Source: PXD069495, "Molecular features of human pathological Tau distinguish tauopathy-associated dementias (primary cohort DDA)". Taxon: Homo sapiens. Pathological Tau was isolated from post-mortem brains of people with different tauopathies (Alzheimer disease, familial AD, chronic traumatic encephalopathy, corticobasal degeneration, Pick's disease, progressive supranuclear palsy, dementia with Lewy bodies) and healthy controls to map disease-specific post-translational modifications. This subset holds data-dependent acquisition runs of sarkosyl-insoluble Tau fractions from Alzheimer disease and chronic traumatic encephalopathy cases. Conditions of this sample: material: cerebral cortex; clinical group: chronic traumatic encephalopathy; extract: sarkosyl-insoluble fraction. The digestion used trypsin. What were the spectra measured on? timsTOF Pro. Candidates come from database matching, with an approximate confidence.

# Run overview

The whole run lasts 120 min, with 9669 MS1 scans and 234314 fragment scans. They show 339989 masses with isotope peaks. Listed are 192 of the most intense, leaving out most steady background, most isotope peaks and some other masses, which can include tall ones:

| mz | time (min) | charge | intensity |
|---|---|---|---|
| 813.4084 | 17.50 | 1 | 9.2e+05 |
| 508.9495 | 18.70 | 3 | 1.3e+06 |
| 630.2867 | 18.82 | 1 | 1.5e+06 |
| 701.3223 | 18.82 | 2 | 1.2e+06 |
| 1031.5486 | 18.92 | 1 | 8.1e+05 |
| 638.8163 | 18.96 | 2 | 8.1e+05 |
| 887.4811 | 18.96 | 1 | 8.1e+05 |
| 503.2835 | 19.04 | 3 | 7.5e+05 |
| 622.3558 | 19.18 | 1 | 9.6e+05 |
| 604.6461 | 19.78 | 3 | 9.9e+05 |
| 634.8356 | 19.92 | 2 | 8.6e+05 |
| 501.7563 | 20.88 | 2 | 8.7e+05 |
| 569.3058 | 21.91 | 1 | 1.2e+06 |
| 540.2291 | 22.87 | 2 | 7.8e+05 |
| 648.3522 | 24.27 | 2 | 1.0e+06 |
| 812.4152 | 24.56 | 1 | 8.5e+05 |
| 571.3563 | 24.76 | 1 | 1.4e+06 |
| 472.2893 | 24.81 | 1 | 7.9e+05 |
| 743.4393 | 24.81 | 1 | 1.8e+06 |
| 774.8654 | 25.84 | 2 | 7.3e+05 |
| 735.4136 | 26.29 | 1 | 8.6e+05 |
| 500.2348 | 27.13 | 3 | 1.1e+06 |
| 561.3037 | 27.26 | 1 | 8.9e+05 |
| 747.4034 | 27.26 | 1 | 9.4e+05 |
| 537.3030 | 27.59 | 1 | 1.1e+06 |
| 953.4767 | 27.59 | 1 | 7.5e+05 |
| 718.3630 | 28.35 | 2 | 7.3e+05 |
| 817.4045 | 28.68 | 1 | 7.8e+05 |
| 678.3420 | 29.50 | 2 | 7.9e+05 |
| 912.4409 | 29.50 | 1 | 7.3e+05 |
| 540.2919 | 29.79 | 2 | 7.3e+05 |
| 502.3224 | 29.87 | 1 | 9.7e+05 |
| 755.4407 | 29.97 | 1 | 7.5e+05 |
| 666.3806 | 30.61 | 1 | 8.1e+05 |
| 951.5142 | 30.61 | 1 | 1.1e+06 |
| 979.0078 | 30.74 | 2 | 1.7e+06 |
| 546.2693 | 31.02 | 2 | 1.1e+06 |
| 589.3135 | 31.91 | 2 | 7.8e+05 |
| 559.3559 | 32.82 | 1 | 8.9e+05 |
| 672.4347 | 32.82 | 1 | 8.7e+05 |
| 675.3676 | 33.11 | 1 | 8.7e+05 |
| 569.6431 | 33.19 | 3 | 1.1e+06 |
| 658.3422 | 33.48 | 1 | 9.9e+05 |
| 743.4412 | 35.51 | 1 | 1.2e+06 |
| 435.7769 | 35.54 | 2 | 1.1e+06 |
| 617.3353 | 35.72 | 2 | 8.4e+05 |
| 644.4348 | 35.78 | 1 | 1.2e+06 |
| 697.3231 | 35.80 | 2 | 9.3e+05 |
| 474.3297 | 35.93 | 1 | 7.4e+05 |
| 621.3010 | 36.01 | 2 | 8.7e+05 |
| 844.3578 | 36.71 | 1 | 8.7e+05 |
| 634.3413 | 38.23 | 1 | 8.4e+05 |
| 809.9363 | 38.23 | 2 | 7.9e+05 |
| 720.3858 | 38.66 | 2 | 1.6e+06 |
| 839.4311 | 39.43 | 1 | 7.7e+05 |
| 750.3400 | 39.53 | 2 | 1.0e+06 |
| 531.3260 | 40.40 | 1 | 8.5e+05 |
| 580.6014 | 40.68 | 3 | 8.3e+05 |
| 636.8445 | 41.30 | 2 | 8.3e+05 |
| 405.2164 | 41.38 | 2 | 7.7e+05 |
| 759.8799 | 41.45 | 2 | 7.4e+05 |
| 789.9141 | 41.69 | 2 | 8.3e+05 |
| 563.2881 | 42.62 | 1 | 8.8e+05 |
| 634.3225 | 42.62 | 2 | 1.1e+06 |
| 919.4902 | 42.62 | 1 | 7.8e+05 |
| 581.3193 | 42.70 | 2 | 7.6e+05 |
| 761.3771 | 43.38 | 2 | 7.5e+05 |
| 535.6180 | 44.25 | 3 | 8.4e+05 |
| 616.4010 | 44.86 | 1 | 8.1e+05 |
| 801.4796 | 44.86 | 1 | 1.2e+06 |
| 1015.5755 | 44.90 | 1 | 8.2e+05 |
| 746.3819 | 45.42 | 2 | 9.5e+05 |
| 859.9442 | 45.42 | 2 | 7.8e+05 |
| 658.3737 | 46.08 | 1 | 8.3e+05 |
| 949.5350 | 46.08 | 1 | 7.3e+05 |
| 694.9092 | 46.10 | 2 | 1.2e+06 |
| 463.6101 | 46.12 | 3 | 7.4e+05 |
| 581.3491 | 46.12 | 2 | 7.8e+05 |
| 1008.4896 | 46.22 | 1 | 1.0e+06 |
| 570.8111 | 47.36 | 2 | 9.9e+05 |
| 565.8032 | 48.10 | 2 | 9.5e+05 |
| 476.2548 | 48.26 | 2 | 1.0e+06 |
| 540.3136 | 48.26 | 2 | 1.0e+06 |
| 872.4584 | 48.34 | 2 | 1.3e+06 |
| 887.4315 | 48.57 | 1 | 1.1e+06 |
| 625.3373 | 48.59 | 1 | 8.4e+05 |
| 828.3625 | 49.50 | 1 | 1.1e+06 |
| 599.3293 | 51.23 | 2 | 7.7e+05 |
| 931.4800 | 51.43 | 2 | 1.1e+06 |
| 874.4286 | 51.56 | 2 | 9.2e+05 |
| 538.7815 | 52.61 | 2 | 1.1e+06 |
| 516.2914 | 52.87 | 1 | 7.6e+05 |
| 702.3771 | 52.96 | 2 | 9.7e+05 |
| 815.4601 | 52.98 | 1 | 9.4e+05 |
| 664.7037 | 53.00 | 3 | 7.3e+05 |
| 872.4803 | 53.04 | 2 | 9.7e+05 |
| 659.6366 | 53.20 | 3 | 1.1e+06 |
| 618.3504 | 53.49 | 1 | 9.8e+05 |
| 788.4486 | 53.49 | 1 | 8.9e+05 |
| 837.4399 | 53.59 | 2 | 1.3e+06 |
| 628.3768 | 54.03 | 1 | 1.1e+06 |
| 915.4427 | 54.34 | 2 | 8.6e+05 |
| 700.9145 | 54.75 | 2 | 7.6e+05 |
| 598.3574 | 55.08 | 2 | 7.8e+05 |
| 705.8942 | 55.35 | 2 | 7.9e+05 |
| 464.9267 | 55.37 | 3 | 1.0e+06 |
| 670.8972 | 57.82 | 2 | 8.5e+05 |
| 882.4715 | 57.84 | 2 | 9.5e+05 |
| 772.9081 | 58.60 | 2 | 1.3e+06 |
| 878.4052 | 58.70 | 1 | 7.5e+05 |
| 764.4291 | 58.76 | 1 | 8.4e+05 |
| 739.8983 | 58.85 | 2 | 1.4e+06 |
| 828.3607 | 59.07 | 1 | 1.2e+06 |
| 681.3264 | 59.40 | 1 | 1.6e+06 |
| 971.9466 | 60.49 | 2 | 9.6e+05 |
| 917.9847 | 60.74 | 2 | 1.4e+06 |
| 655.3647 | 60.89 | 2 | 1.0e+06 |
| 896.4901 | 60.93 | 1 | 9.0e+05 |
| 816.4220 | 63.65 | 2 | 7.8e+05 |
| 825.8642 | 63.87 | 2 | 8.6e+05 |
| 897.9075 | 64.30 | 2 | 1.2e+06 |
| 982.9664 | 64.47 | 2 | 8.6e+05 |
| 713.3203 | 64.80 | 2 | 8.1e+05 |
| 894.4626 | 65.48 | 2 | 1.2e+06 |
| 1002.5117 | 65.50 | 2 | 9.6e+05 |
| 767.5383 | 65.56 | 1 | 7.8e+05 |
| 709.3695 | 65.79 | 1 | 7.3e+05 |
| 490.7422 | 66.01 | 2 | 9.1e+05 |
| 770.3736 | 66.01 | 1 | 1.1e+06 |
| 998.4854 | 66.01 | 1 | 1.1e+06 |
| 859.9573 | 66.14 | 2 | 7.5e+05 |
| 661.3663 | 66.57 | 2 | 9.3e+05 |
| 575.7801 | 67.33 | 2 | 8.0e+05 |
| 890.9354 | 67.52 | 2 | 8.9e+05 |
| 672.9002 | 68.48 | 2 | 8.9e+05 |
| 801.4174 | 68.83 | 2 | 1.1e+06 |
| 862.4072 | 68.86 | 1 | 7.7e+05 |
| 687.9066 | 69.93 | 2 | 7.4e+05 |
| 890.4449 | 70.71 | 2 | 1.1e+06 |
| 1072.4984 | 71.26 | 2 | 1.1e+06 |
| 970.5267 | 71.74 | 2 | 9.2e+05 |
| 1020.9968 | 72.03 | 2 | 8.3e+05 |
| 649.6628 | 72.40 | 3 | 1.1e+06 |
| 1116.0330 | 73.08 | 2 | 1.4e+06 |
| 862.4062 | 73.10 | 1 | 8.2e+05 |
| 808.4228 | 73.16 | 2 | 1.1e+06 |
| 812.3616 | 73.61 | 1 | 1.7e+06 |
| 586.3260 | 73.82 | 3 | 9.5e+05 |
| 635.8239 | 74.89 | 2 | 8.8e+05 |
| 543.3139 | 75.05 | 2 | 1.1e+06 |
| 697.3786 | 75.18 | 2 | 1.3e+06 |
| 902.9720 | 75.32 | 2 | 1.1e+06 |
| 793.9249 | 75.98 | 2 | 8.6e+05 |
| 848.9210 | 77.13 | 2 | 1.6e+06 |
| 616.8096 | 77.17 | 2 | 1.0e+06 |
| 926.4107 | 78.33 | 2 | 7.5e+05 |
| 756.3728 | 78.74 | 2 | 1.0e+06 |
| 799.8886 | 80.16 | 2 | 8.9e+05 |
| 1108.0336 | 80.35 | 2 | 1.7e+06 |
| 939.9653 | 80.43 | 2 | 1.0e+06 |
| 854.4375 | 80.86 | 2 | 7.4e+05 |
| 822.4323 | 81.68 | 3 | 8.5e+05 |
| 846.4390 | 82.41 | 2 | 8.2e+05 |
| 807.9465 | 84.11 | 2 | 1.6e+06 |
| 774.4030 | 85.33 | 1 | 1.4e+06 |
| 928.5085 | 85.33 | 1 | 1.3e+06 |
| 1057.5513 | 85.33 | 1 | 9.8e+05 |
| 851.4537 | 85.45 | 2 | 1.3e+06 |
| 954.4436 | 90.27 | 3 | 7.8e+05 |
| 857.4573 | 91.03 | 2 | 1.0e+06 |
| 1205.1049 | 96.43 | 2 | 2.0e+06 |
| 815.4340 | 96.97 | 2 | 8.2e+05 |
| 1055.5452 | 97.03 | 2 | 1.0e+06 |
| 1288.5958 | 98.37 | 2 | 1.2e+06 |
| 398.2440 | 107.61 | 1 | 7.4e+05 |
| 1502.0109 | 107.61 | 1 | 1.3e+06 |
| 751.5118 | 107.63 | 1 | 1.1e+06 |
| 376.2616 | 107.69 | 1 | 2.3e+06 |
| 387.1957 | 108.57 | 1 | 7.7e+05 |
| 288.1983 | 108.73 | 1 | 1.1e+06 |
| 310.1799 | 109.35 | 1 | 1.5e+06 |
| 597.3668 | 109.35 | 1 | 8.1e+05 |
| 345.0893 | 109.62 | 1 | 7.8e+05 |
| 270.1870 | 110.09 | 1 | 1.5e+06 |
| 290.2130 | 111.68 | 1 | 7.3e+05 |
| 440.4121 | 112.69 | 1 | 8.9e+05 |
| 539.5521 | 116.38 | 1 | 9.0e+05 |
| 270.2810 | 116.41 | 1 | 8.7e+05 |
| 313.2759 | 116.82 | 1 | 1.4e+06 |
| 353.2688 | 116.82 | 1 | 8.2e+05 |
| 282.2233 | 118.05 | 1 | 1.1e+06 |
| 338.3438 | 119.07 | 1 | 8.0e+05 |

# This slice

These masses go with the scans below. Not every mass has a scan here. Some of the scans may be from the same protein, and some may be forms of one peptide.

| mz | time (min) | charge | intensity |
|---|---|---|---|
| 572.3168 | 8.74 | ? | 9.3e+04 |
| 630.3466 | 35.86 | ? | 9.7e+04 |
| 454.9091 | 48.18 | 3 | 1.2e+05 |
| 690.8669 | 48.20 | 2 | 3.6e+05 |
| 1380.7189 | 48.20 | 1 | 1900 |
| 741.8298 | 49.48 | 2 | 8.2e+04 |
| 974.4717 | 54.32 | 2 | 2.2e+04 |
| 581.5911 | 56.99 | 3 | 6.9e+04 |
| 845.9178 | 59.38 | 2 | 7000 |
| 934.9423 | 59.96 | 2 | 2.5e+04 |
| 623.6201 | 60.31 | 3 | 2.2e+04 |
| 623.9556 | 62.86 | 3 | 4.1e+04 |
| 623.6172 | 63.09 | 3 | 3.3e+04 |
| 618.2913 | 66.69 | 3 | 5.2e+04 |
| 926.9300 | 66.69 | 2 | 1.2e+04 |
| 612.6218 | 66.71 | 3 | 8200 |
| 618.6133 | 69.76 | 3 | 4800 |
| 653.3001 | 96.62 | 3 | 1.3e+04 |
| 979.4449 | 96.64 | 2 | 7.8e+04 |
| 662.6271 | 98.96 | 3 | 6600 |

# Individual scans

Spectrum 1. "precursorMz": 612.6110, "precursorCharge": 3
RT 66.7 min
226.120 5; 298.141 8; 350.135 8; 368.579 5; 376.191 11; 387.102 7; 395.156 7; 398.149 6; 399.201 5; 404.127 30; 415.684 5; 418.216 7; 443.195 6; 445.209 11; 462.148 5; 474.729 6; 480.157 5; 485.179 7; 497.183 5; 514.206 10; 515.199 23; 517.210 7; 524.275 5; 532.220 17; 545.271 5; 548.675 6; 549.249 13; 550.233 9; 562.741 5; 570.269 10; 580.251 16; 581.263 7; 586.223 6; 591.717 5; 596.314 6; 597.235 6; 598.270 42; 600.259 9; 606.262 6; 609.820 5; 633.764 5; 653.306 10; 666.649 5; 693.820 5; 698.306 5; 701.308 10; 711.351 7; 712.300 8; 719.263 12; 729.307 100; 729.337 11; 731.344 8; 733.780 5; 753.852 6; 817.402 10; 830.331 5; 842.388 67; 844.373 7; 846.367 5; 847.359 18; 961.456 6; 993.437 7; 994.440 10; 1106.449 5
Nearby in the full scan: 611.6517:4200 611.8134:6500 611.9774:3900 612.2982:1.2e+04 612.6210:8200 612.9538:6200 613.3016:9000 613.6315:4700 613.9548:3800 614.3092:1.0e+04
Ions assigned: y4 532.22, y7 847.36, y8 994.44, b3 398.15, b4 485.18, b5 598.27, b6 729.31, b7 842.39, y2-H2O 226.12, y4-H2O 514.21, y4-NH3 515.20, y7-NH3 830.33, y14-NH3(2+) 844.37, b5-H2O 580.25, a5 570.27, a6 701.31, int(FDS) 350.14
Candidate: MHESLMLFDSIC[Propionamide]NN[Ammonia-loss]K, 40% / MHESLMLFDSIC[Propionamide]N[Ammonia-loss]NK, 30%
Source protein: Guanine nucleotide-binding protein G(o) subunit alpha (GNAO1, P09471), if the peptide is right

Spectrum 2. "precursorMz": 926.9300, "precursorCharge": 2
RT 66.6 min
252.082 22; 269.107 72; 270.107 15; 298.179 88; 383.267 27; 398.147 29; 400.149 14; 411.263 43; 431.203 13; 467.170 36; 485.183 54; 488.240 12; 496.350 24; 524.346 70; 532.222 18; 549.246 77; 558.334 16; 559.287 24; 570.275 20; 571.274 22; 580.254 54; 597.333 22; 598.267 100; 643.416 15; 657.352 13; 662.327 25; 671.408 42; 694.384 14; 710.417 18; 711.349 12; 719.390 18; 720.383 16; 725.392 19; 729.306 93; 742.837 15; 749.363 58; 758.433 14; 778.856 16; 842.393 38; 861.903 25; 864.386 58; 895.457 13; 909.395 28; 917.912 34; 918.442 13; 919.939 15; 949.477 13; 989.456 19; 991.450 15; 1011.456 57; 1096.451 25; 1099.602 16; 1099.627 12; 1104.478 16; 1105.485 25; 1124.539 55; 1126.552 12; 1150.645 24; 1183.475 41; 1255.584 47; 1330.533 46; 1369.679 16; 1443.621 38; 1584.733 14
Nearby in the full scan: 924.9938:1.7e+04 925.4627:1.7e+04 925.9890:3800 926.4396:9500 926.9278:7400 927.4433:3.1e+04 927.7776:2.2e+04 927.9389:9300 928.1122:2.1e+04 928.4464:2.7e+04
Ions assigned: y4 549.25, y5 662.33, y6 749.36, y7 864.39, y8 1011.46, y9 1124.54, y10 1255.58, y13 1584.73, b2 269.11, b3 398.15, b4 485.18, b5 598.27, b6 729.31, b7 842.39, b8 989.46, b9 1104.48, y4-NH3 532.22, b4-H2O 467.17, b5-H2O 580.25, prec-H2O(2+) 917.91
Candidate: MHESLMLFDSIC[Propionamide]NNK, 99%
Source protein: Guanine nucleotide-binding protein G(o) subunit alpha (GNAO1, P09471)
Probable second peptide in the scan: SPLIIFSDC[Propionamide]DM[Oxidation]NNAVK, charge 2, m/z 927.44; its peaks: b3 298.18, b4 411.26, b5 524.35, b6 671.41, y10 1183.48, y11 1330.53, y12 1443.62

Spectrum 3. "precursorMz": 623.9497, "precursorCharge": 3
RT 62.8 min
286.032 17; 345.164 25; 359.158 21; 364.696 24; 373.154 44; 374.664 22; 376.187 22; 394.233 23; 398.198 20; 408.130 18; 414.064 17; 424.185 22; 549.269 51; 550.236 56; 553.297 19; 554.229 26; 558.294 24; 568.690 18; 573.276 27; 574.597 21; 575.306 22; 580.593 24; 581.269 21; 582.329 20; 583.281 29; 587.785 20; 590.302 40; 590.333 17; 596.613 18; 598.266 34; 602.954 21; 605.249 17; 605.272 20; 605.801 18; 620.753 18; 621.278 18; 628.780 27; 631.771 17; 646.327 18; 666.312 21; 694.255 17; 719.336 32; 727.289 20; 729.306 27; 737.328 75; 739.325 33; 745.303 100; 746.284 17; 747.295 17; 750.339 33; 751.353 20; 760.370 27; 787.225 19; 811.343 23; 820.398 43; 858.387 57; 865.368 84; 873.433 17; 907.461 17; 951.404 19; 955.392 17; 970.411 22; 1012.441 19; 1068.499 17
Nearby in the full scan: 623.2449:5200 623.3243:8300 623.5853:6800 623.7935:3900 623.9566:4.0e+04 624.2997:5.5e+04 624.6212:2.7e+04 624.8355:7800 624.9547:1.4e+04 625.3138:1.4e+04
Ions assigned: y3 376.19, y4 550.24, y6 750.34, y7 865.37, y8 1012.44, b5 598.27, b6 745.30, b6(2+) 373.15, b7 858.39, y3-NH3 359.16, y7-H2O(2+) 424.19, b6-H2O 727.29
Candidate: MHESLM[Oxidation]LFDSIC[Propionamide]NN[Deamidated]K, 65% / MHESLM[Oxidation]LFDSIC[Propionamide]N[Deamidated]NK, 25%
Source protein: Guanine nucleotide-binding protein G(o) subunit alpha (GNAO1, P09471)

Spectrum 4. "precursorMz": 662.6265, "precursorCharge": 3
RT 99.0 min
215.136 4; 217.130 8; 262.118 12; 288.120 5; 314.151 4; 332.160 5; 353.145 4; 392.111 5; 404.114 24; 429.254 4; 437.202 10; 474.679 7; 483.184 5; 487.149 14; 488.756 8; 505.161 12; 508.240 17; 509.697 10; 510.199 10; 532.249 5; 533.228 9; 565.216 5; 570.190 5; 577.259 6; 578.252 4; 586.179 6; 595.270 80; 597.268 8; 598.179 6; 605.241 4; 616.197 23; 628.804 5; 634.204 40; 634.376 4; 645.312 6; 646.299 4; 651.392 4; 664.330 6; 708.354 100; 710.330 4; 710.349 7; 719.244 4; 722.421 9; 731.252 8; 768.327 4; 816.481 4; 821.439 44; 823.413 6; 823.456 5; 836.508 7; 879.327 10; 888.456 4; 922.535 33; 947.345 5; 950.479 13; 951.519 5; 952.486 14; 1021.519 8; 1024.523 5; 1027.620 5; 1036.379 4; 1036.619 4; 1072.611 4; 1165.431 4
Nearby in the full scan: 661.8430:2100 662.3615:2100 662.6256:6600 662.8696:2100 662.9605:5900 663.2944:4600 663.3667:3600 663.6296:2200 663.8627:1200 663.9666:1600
Ions assigned: y3 437.20, y4 508.24, y5 595.27, y6 708.35, y7 821.44, y8 950.48, y9 1021.52, b3 404.11, b4 505.16, b5 634.20, b6 731.25, b10 1165.43, y5-H2O 577.26, y5-NH3 578.25, b4-H2O 487.15, b5-H2O 616.20, b8-H2O 947.35, int(SAE) 288.12, int(PFS-H2O) 314.15, int(PFS) 332.16
Candidate: [Formyl]-MEDTEPFSAELLSAMMR, 85%
Source protein: Guanine nucleotide-binding protein G(o) subunit alpha (GNAO1, P09471)

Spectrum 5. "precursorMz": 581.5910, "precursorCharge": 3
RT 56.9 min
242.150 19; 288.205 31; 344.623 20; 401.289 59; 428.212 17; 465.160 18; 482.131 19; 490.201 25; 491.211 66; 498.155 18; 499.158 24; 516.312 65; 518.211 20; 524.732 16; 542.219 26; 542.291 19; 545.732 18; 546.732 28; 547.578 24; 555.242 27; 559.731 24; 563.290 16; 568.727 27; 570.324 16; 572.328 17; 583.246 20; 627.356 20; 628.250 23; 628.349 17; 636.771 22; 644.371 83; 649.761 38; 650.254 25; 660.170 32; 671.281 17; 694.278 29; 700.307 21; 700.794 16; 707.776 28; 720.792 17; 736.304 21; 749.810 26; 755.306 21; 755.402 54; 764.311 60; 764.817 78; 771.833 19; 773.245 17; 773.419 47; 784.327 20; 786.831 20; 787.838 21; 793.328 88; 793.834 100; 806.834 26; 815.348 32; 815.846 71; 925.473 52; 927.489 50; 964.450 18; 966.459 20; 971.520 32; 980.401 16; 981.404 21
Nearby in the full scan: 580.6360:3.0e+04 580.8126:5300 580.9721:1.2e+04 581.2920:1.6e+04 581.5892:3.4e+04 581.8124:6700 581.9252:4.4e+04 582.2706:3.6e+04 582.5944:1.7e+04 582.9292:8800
Ions assigned: -
Candidate: unknown

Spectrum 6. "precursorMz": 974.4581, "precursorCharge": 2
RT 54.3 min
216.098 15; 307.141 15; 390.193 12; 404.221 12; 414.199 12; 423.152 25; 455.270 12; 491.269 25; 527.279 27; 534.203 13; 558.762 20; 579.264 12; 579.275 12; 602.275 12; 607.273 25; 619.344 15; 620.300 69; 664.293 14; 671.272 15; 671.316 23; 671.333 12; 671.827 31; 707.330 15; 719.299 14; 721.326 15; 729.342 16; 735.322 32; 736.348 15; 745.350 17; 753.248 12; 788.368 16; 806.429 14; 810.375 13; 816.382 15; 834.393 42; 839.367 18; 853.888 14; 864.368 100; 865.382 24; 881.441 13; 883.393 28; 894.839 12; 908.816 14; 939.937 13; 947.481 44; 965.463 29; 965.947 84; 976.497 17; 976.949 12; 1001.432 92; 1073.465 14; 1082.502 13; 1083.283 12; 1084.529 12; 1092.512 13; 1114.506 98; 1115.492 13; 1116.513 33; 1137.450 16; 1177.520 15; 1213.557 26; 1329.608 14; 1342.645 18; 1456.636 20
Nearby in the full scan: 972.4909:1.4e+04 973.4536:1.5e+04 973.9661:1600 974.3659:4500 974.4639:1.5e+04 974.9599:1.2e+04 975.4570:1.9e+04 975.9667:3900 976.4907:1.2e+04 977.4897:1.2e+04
Ions assigned: y5 620.30, y7 864.37, y8 1001.43, y9 1114.51, y10 1213.56, y11(2+) 671.32, y13(2+) 810.38, b6 607.27, b7 735.32, b8 834.39, b9 947.48, b10 1084.53, b13(2+) 729.34, b8-H2O 816.38, a6 579.28, a7 707.33, prec-H2O(2+) 965.46, prec-NH3(2+) 965.95, int(TN) 216.10, int(SGYD) 423.15
Candidate: ALSGYDQVLHEDETTNR, 99%
Source protein: Guanine nucleotide-binding protein G(o) subunit alpha (GNAO1, P09471)

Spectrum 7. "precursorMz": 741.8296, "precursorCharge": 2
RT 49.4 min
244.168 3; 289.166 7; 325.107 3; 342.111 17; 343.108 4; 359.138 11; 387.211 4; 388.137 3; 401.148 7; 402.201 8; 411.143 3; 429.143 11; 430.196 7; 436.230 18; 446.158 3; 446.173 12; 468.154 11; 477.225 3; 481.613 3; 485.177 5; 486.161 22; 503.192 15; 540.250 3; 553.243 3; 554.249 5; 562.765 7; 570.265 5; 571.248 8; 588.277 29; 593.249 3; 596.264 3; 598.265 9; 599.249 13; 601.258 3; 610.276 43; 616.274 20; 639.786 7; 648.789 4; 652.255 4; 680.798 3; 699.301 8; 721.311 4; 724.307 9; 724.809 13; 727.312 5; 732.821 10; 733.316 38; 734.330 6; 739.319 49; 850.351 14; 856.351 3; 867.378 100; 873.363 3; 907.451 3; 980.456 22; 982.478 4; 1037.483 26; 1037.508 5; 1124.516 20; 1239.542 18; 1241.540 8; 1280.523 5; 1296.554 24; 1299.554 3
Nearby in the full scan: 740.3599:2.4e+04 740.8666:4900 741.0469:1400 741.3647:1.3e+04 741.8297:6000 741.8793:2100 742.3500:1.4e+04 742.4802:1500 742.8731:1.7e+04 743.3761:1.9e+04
Ions assigned: y2 289.17, y3 436.23, y4 610.28, y5 739.32, y6 867.38, y7 980.46, y8 1037.48, y9 1124.52, y9(2+) 562.77, y10 1239.54, y11 1296.55, y11(2+) 648.79, b3 359.14, b4 446.17, b5 503.19, b6 616.27, b8 873.36, y4-NH3 593.25, y5-H2O 721.31, y6-NH3 850.35, y9-NH3(2+) 554.25, y11-H2O(2+) 639.79, b5-H2O 485.18, b6-H2O 598.27, b7-NH3 727.31, b8-NH3 856.35, a6 588.28, prec-H2O(2+) 732.82, prec-NH3(2+) 733.32
Candidate: WGDSGIQEC[Propionamide]FNR, 99%
Source protein: Guanine nucleotide-binding protein G(o) subunit alpha (GNAO1, P09471)

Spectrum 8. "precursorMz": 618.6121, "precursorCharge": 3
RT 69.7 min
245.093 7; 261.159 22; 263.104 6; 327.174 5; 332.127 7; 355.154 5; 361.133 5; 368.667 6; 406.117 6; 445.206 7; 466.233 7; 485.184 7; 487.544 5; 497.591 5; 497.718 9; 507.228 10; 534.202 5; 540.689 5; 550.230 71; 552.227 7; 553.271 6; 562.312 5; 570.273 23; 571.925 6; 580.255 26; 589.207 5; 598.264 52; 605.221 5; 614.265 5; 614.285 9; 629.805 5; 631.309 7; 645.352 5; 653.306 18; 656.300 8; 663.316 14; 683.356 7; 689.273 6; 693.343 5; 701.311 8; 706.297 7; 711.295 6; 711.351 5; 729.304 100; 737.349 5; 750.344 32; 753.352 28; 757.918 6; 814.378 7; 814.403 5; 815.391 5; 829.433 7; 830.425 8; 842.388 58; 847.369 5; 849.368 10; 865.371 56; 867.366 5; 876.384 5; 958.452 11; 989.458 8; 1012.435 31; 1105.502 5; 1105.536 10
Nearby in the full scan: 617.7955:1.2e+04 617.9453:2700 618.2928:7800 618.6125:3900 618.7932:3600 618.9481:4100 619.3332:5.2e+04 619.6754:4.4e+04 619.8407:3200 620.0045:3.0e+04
Compared with scan 2, this peptide measures about 0.97 Da heavier. The peaks in common include that scan's b4, b5, b6, b7 and b8. Shifted by that mass: scan 2's y6 to 750.34, y7 to 865.37, y8 to 1012.44.
Ions assigned: y2 261.16, y4 550.23, y5 663.32, y6 750.34, y7 865.37, y8 1012.44, b4 485.18, b5 598.26, b6 729.30, b7 842.39, b8 989.46, y8-H2O(2+) 497.72, b5-H2O 580.26, b6-H2O 711.30, a5 570.27, a6 701.31, int(FD) 263.10, int(MLFD) 507.23
Candidate: MHESLMLFDSIC[Propionamide]N[Deamidated]NK, 85% / MHESLMLFDSIC[Propionamide]NN[Deamidated]K, 15%
Source protein: Guanine nucleotide-binding protein G(o) subunit alpha (GNAO1, P09471)

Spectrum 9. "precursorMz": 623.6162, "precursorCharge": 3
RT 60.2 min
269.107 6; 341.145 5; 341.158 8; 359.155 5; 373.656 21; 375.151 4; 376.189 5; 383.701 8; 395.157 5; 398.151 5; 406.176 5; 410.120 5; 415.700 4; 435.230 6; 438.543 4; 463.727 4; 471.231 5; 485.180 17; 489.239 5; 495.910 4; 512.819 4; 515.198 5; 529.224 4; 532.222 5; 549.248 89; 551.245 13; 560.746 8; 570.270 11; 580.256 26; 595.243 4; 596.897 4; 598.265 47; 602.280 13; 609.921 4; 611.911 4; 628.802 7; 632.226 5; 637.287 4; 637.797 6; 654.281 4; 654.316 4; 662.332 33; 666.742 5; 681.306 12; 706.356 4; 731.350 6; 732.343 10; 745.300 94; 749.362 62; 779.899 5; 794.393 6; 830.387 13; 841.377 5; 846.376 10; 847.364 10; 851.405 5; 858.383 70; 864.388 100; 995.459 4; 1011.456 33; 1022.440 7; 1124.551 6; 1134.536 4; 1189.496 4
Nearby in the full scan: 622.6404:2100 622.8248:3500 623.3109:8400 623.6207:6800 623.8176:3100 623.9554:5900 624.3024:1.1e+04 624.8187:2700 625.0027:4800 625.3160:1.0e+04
Relative to scan 2, this peptide measures about 15.98 Da heavier. Recurring here: scan 2's b4, b5, y4, y5, y6, y7, y8 and y9. Shifted by that mass: that scan's b6 to 745.30, b7 to 858.38.
Ions assigned: y4 549.25, y5 662.33, y6 749.36, y7 864.39, y8 1011.46, y9 1124.55, b2 269.11, b3 398.15, b4 485.18, b5 598.27, b6 745.30, b7 858.38, b9(2+) 560.75, y4-NH3 532.22, y6-H2O 731.35, y6-NH3 732.34, y7-H2O 846.38, y7-NH3 847.36, b5-H2O 580.26, b6-CH4SO 681.31, b7-CH4SO 794.39, b10-H2O 1189.50, a5 570.27, a7 830.39, prec-CH4SO(3+) 602.28, int(LFD) 376.19
Candidate: MHESLM[Oxidation]LFDSIC[Propionamide]NNK, 99%
Source protein: Guanine nucleotide-binding protein G(o) subunit alpha (GNAO1, P09471)

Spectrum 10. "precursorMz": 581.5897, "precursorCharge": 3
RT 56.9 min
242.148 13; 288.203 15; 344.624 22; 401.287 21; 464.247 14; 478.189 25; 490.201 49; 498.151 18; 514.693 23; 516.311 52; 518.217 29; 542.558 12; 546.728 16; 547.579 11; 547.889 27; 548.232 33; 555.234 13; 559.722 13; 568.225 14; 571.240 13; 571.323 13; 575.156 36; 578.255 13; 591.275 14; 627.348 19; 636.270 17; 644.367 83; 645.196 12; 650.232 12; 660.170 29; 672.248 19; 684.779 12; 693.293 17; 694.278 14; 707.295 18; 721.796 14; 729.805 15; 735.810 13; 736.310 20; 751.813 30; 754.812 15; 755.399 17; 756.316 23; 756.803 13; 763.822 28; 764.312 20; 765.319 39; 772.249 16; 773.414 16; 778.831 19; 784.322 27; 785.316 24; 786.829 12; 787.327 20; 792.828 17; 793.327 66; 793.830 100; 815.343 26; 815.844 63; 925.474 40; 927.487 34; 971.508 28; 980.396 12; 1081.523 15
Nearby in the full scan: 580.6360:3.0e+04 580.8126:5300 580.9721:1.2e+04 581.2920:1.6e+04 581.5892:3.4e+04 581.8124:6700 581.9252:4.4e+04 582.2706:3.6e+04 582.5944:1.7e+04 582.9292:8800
Ions assigned: y2 288.20, y3 401.29, y4 516.31, y5 644.37, y6 773.41, y8 971.51, y13(2+) 786.83, y14(2+) 815.34, b3 242.15, b7 772.25, y5-NH3 627.35, y6-H2O 755.40, y13(2+)+i 787.33
Candidate: IGAADYQPTEQDILR with an iron(III) ion in place of three protons (+52.911 Da); the site is not settled, 90%
Source protein: Guanine nucleotide-binding protein G(o) subunit alpha (GNAO1, P09471)

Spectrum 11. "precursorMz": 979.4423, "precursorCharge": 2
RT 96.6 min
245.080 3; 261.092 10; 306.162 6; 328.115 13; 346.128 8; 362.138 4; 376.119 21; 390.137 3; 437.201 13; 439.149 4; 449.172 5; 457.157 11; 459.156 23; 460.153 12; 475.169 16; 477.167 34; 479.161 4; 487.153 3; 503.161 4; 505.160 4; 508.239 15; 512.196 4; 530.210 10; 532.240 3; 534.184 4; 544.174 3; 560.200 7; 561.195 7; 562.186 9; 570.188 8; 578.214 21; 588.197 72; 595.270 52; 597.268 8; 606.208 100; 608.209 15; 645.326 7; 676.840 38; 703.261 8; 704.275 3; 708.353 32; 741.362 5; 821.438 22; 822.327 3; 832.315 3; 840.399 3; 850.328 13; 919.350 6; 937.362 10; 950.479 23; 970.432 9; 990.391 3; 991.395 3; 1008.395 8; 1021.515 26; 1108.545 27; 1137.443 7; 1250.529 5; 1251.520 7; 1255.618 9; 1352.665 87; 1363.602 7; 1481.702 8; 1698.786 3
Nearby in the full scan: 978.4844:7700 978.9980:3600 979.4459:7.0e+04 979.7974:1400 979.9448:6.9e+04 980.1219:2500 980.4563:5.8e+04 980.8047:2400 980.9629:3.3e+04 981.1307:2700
Relative to scan 4, the neutral mass is about 27.99 Da lighter. Shared peaks include scan 4's y3, y4, y5, y6, y7, y8 and y9. Shifted by that mass: scan 4's b3 to 376.12, b4 to 477.17, b5 to 606.21, b6 to 703.26, b10 to 1137.44.
Ions assigned: y2 306.16, y3 437.20, y4 508.24, y5 595.27, y6 708.35, y7 821.44, y8 950.48, y9 1021.52, y10 1108.55, y11 1255.62, y12 1352.67, y12(2+) 676.84, y13 1481.70, y13(2+) 741.36, b2 261.09, b3 376.12, b4 477.17, b5 606.21, b6 703.26, b7 850.33, b8 937.36, b9 1008.40, b10 1137.44, b11 1250.53, b12 1363.60, y15-H2O(2+) 840.40, b4-H2O 459.16, b5-H2O 588.20, b7-H2O 832.32, b8-H2O 919.35, b9-H2O 990.39, a4 449.17, a5 578.21, prec-H2O(2+) 970.43, int(EDTE) 475.17, int(PFSAE) 532.24, int(PFSAEL) 645.33, b9-H2O+i 991.40
Candidate: MEDTEPFSAELLSAMMR, 99%
Source protein: Guanine nucleotide-binding protein G(o) subunit alpha (GNAO1, P09471)

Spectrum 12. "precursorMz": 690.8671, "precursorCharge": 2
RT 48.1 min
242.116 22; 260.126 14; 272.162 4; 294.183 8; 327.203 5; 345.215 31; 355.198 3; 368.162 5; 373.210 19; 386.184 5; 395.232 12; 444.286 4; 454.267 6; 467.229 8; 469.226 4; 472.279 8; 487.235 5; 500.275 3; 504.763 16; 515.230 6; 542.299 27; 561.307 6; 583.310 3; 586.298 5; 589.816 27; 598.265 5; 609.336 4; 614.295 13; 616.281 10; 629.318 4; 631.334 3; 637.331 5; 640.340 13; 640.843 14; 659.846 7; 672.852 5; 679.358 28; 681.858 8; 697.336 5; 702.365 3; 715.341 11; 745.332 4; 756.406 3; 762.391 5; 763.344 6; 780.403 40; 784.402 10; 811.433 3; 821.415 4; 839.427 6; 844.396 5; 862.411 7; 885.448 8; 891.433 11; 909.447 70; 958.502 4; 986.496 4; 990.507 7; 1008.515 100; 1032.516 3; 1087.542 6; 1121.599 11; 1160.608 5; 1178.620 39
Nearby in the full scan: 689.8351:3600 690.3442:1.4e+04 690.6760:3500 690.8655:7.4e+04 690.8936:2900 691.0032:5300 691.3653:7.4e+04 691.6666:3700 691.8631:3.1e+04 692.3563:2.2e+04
Ions assigned: y2 294.18, y3 395.23, y4 542.30, y5 679.36, y6 780.40, y7 909.45, y8 1008.52, y8(2+) 504.76, y9 1121.60, y9(2+) 561.31, y10 1178.62, y10(2+) 589.82, y11(2+) 640.34, b3 260.13, b4 373.21, b5 472.28, b7 702.37, b8 839.43, b9 986.50, b10 1087.54, y6-H2O 762.39, y7-H2O 891.43, y8-H2O 990.51, y10-H2O 1160.61, y11-H2O(2+) 631.33, b3-H2O 242.12, b4-H2O 355.20, b5-H2O 454.27, b6-H2O 583.31, b8-H2O 821.42, a4 345.22, a5 444.29, a8 811.43, a9 958.50, prec-H2O(2+) 681.86, int(TGI) 272.16, int(THF) 386.18, int(VETH) 467.23, int(THFT) 487.24, int(ETHF) 515.23, y11(2+)+i 640.84
Candidate: TTGIVETHFTFK, 99%
Source protein: Guanine nucleotide-binding protein G(o) subunit alpha (GNAO1, P09471) (or a close relative)

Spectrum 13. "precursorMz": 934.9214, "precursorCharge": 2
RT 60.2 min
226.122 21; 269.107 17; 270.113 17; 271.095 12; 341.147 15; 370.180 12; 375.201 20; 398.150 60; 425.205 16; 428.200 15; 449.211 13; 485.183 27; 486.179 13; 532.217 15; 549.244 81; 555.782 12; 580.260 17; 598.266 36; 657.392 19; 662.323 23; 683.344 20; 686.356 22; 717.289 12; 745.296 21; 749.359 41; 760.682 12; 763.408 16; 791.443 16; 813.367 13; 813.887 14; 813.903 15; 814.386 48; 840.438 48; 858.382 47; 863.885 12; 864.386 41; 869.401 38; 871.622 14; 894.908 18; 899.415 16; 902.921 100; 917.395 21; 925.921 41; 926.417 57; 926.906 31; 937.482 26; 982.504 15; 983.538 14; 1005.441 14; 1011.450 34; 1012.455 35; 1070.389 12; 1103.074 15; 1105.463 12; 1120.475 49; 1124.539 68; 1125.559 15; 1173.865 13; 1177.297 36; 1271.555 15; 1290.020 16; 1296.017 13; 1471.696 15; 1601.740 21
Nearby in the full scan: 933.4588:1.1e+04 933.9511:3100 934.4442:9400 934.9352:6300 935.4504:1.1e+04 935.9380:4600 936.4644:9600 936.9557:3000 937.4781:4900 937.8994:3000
The same neutral mass as scan 9, at another charge and at about the same time. The peaks in common include scan 9's b6, b7, y4, y5, y6, y7, y8 and y9.
Ions assigned: y3 375.20, y4 549.24, y5 662.32, y6 749.36, y7 864.39, y8 1011.45, y9 1124.54, y10 1271.56, y12 1471.70, y14(2+) 869.40, b2 269.11, b3 398.15, b4 485.18, b5 598.27, b6 745.30, b7 858.38, b8 1005.44, b9 1120.48, y4-NH3 532.22, b5-H2O 580.26, prec-CH4SO(2+) 902.92, prec-H2O(2+) 925.92, prec-NH3(2+) 926.42, y8+i 1012.46
Candidate: MHESLM[Oxidation]LFDSIC[Propionamide]NNK, 99%
Source protein: Guanine nucleotide-binding protein G(o) subunit alpha (GNAO1, P09471)

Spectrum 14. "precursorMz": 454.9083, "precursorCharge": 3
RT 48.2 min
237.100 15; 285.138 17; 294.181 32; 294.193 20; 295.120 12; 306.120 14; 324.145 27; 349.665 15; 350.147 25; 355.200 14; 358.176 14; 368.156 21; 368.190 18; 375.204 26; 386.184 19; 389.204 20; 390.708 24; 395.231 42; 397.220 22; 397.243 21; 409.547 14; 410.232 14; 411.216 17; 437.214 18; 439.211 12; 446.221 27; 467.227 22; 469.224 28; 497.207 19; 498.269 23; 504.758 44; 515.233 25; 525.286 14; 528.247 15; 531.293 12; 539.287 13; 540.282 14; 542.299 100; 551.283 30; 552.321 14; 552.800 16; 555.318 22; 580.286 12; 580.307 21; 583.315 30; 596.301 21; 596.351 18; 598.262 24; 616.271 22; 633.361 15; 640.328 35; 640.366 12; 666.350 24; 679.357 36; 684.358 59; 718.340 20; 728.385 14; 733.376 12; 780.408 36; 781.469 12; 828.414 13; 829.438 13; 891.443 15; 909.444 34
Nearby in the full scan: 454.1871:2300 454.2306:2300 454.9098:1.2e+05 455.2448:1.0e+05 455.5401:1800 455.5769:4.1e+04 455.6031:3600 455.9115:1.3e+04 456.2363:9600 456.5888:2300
Against scan 12, this peptide measures about 18.02 Da lighter. The peaks in common include scan 12's y2, y3, y4, y5, y6, y7, y8(2+) and y11(2+). Shifted by that mass: that scan's b4 to 355.20, b7 to 684.36.
Ions assigned: y2 294.18, y3 395.23, y4 542.30, y5 679.36, y6 780.41, y6(2+) 390.71, y7 909.44, y8(2+) 504.76, y11(2+) 640.33, b4 355.20, b6 583.32, b7 684.36, b8(2+) 411.22, y7-H2O 891.44, y7-H2O(2+) 446.22, y9-NH3(2+) 552.80, b7-H2O 666.35, a6 555.32, int(ETH-H2O) 350.15, int(ETH) 368.16, int(THF) 386.18, int(VETH) 467.23
Candidate: T[Dehydrated]TGIVETHFTFK, 55% / TT[Dehydrated]GIVETHFTFK, 30%
Source protein: Guanine nucleotide-binding protein G(o) subunit alpha (GNAO1, P09471) (or a close relative)

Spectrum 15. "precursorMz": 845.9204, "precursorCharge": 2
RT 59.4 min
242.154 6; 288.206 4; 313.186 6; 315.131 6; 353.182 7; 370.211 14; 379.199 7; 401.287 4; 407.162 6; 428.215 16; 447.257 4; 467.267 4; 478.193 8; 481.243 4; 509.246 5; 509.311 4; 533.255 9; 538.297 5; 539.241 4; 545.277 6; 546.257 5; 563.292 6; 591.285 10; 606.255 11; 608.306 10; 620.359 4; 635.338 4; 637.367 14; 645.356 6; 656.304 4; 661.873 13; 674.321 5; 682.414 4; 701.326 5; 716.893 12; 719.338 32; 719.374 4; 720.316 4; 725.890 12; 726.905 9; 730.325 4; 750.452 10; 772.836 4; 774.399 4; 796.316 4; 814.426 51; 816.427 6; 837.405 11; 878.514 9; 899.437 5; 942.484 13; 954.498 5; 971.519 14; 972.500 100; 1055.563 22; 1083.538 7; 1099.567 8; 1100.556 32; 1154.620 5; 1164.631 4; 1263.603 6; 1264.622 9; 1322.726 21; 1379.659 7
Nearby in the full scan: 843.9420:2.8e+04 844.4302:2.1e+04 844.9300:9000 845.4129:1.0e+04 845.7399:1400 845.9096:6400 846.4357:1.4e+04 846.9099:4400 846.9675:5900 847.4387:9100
Compared with scan 10, this peptide measures about 51.92 Da lighter. Shared peaks include scan 10's b3, y2 and y3.
Ions assigned: y2 288.21, y3 401.29, y5 645.36, y6 774.40, y8 972.50, y9 1100.56, y10 1263.60, b3 242.15, b4 313.19, b5 428.22, b6 591.29, b7 719.34, y8-H2O 954.50, y9-NH3 1083.54, b7-H2O 701.33, b9-H2O 899.44, prec-NH3(2+) 837.41, int(GAAD) 315.13, int(ADYQ) 478.19
Candidate: IGAADYQPTEQ[Deamidated]DILR, 95%
Source protein: Guanine nucleotide-binding protein G(o) subunit alpha (GNAO1, P09471)

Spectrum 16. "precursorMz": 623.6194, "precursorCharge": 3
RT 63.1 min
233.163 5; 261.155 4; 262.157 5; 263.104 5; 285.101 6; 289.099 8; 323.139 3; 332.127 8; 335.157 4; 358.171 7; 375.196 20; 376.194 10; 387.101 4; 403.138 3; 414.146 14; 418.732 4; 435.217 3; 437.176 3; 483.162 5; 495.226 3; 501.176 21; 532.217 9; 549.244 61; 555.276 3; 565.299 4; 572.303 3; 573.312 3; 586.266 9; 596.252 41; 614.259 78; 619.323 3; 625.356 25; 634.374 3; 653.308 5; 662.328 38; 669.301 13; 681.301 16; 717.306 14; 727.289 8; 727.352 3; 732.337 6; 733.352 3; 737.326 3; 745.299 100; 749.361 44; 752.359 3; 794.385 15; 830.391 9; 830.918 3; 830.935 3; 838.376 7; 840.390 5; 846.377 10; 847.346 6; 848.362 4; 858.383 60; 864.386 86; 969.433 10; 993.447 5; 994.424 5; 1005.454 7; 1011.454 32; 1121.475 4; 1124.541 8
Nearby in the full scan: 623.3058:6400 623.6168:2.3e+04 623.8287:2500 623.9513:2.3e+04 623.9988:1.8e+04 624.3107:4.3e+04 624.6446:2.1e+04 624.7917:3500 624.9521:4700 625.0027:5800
The same neutral mass as scan 13, at another charge, but 3 min later. A modification may sit on another residue here, which would move the fragments between the two sites. Shared peaks include that scan's b8, y3, y4, y5, y6, y7, y8 and y9.
Ions assigned: y2 261.16, y3 375.20, y4 549.24, y5 662.33, y6 749.36, y7 864.39, y8 1011.45, y9 1124.54, b2 285.10, b3 414.15, b4 501.18, b5 614.26, b6 745.30, b7 858.38, b8 1005.45, y3-NH3 358.17, y4-NH3 532.22, y6-NH3 732.34, y7-H2O 846.38, y8-H2O 993.45, y8-NH3 994.42, b4-CH4SO 437.18, b4-H2O 483.16, b5-H2O 596.25, b6-CH4SO 681.30, b6-H2O 727.29, b7-CH4SO 794.39, a5 586.27, a6 717.31, a7 830.39, int(FD) 263.10, int(C[Propionamide]NN) 403.14
Candidate: M[Oxidation]HESLMLFDSIC[Propionamide]NNK, 99%
Source protein: Guanine nucleotide-binding protein G(o) subunit alpha (GNAO1, P09471)

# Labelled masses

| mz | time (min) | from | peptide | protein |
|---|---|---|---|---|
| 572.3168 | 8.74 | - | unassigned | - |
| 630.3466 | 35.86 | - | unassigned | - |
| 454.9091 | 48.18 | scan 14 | T[Dehydrated]TGIVETHFTFK (site uncertain) | GNAO1 (or a close relative) |
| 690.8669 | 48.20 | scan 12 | TTGIVETHFTFK | GNAO1 (or a close relative) |
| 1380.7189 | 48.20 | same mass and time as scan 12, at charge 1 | TTGIVETHFTFK | GNAO1 (or a close relative) |
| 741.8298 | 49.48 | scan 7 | WGDSGIQEC[Propionamide]FNR | GNAO1 |
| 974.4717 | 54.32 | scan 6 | ALSGYDQVLHEDETTNR | GNAO1 |
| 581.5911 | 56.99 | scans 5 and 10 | IGAADYQPTEQDILR and an iron(III) ion in place of three protons (+52.911 Da), position not fixed by the fragments | GNAO1 |
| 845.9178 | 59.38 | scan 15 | IGAADYQPTEQ[Deamidated]DILR | GNAO1 |
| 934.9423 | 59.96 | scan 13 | MHESLM[Oxidation]LFDSIC[Propionamide]NNK | GNAO1 |
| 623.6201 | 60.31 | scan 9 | MHESLM[Oxidation]LFDSIC[Propionamide]NNK | GNAO1 |
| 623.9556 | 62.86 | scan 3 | MHESLM[Oxidation]LFDSIC[Propionamide]NN[Deamidated]K (site uncertain) | GNAO1 |
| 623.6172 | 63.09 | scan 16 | M[Oxidation]HESLMLFDSIC[Propionamide]NNK | GNAO1 |
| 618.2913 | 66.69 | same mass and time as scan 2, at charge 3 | MHESLMLFDSIC[Propionamide]NNK | GNAO1 |
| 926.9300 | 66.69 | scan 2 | MHESLMLFDSIC[Propionamide]NNK | GNAO1 |
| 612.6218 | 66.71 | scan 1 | MHESLMLFDSIC[Propionamide]NN[Ammonia-loss]K (only a guess) | GNAO1, if the peptide is right |
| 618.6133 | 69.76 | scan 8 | MHESLMLFDSIC[Propionamide]N[Deamidated]NK (site uncertain) | GNAO1 |
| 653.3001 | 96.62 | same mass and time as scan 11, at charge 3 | MEDTEPFSAELLSAMMR | GNAO1 |
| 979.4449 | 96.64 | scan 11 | MEDTEPFSAELLSAMMR | GNAO1 |
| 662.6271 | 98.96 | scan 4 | [Formyl]-MEDTEPFSAELLSAMMR | GNAO1 |

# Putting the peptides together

- Scans 2, 3, 4, 6, 7, 8, 9, 10, 11, 12, 13, 14, 15 and 16: 6 peptides of Guanine nucleotide-binding protein G(o) subunit alpha (GNAO1, P09471). These scans cover residues 114-130, 132-143, 163-177, 182-193 and 227-258 of its 354 residues. 1 of the peptides could also come from a close relative. Scan 1 may belong here too.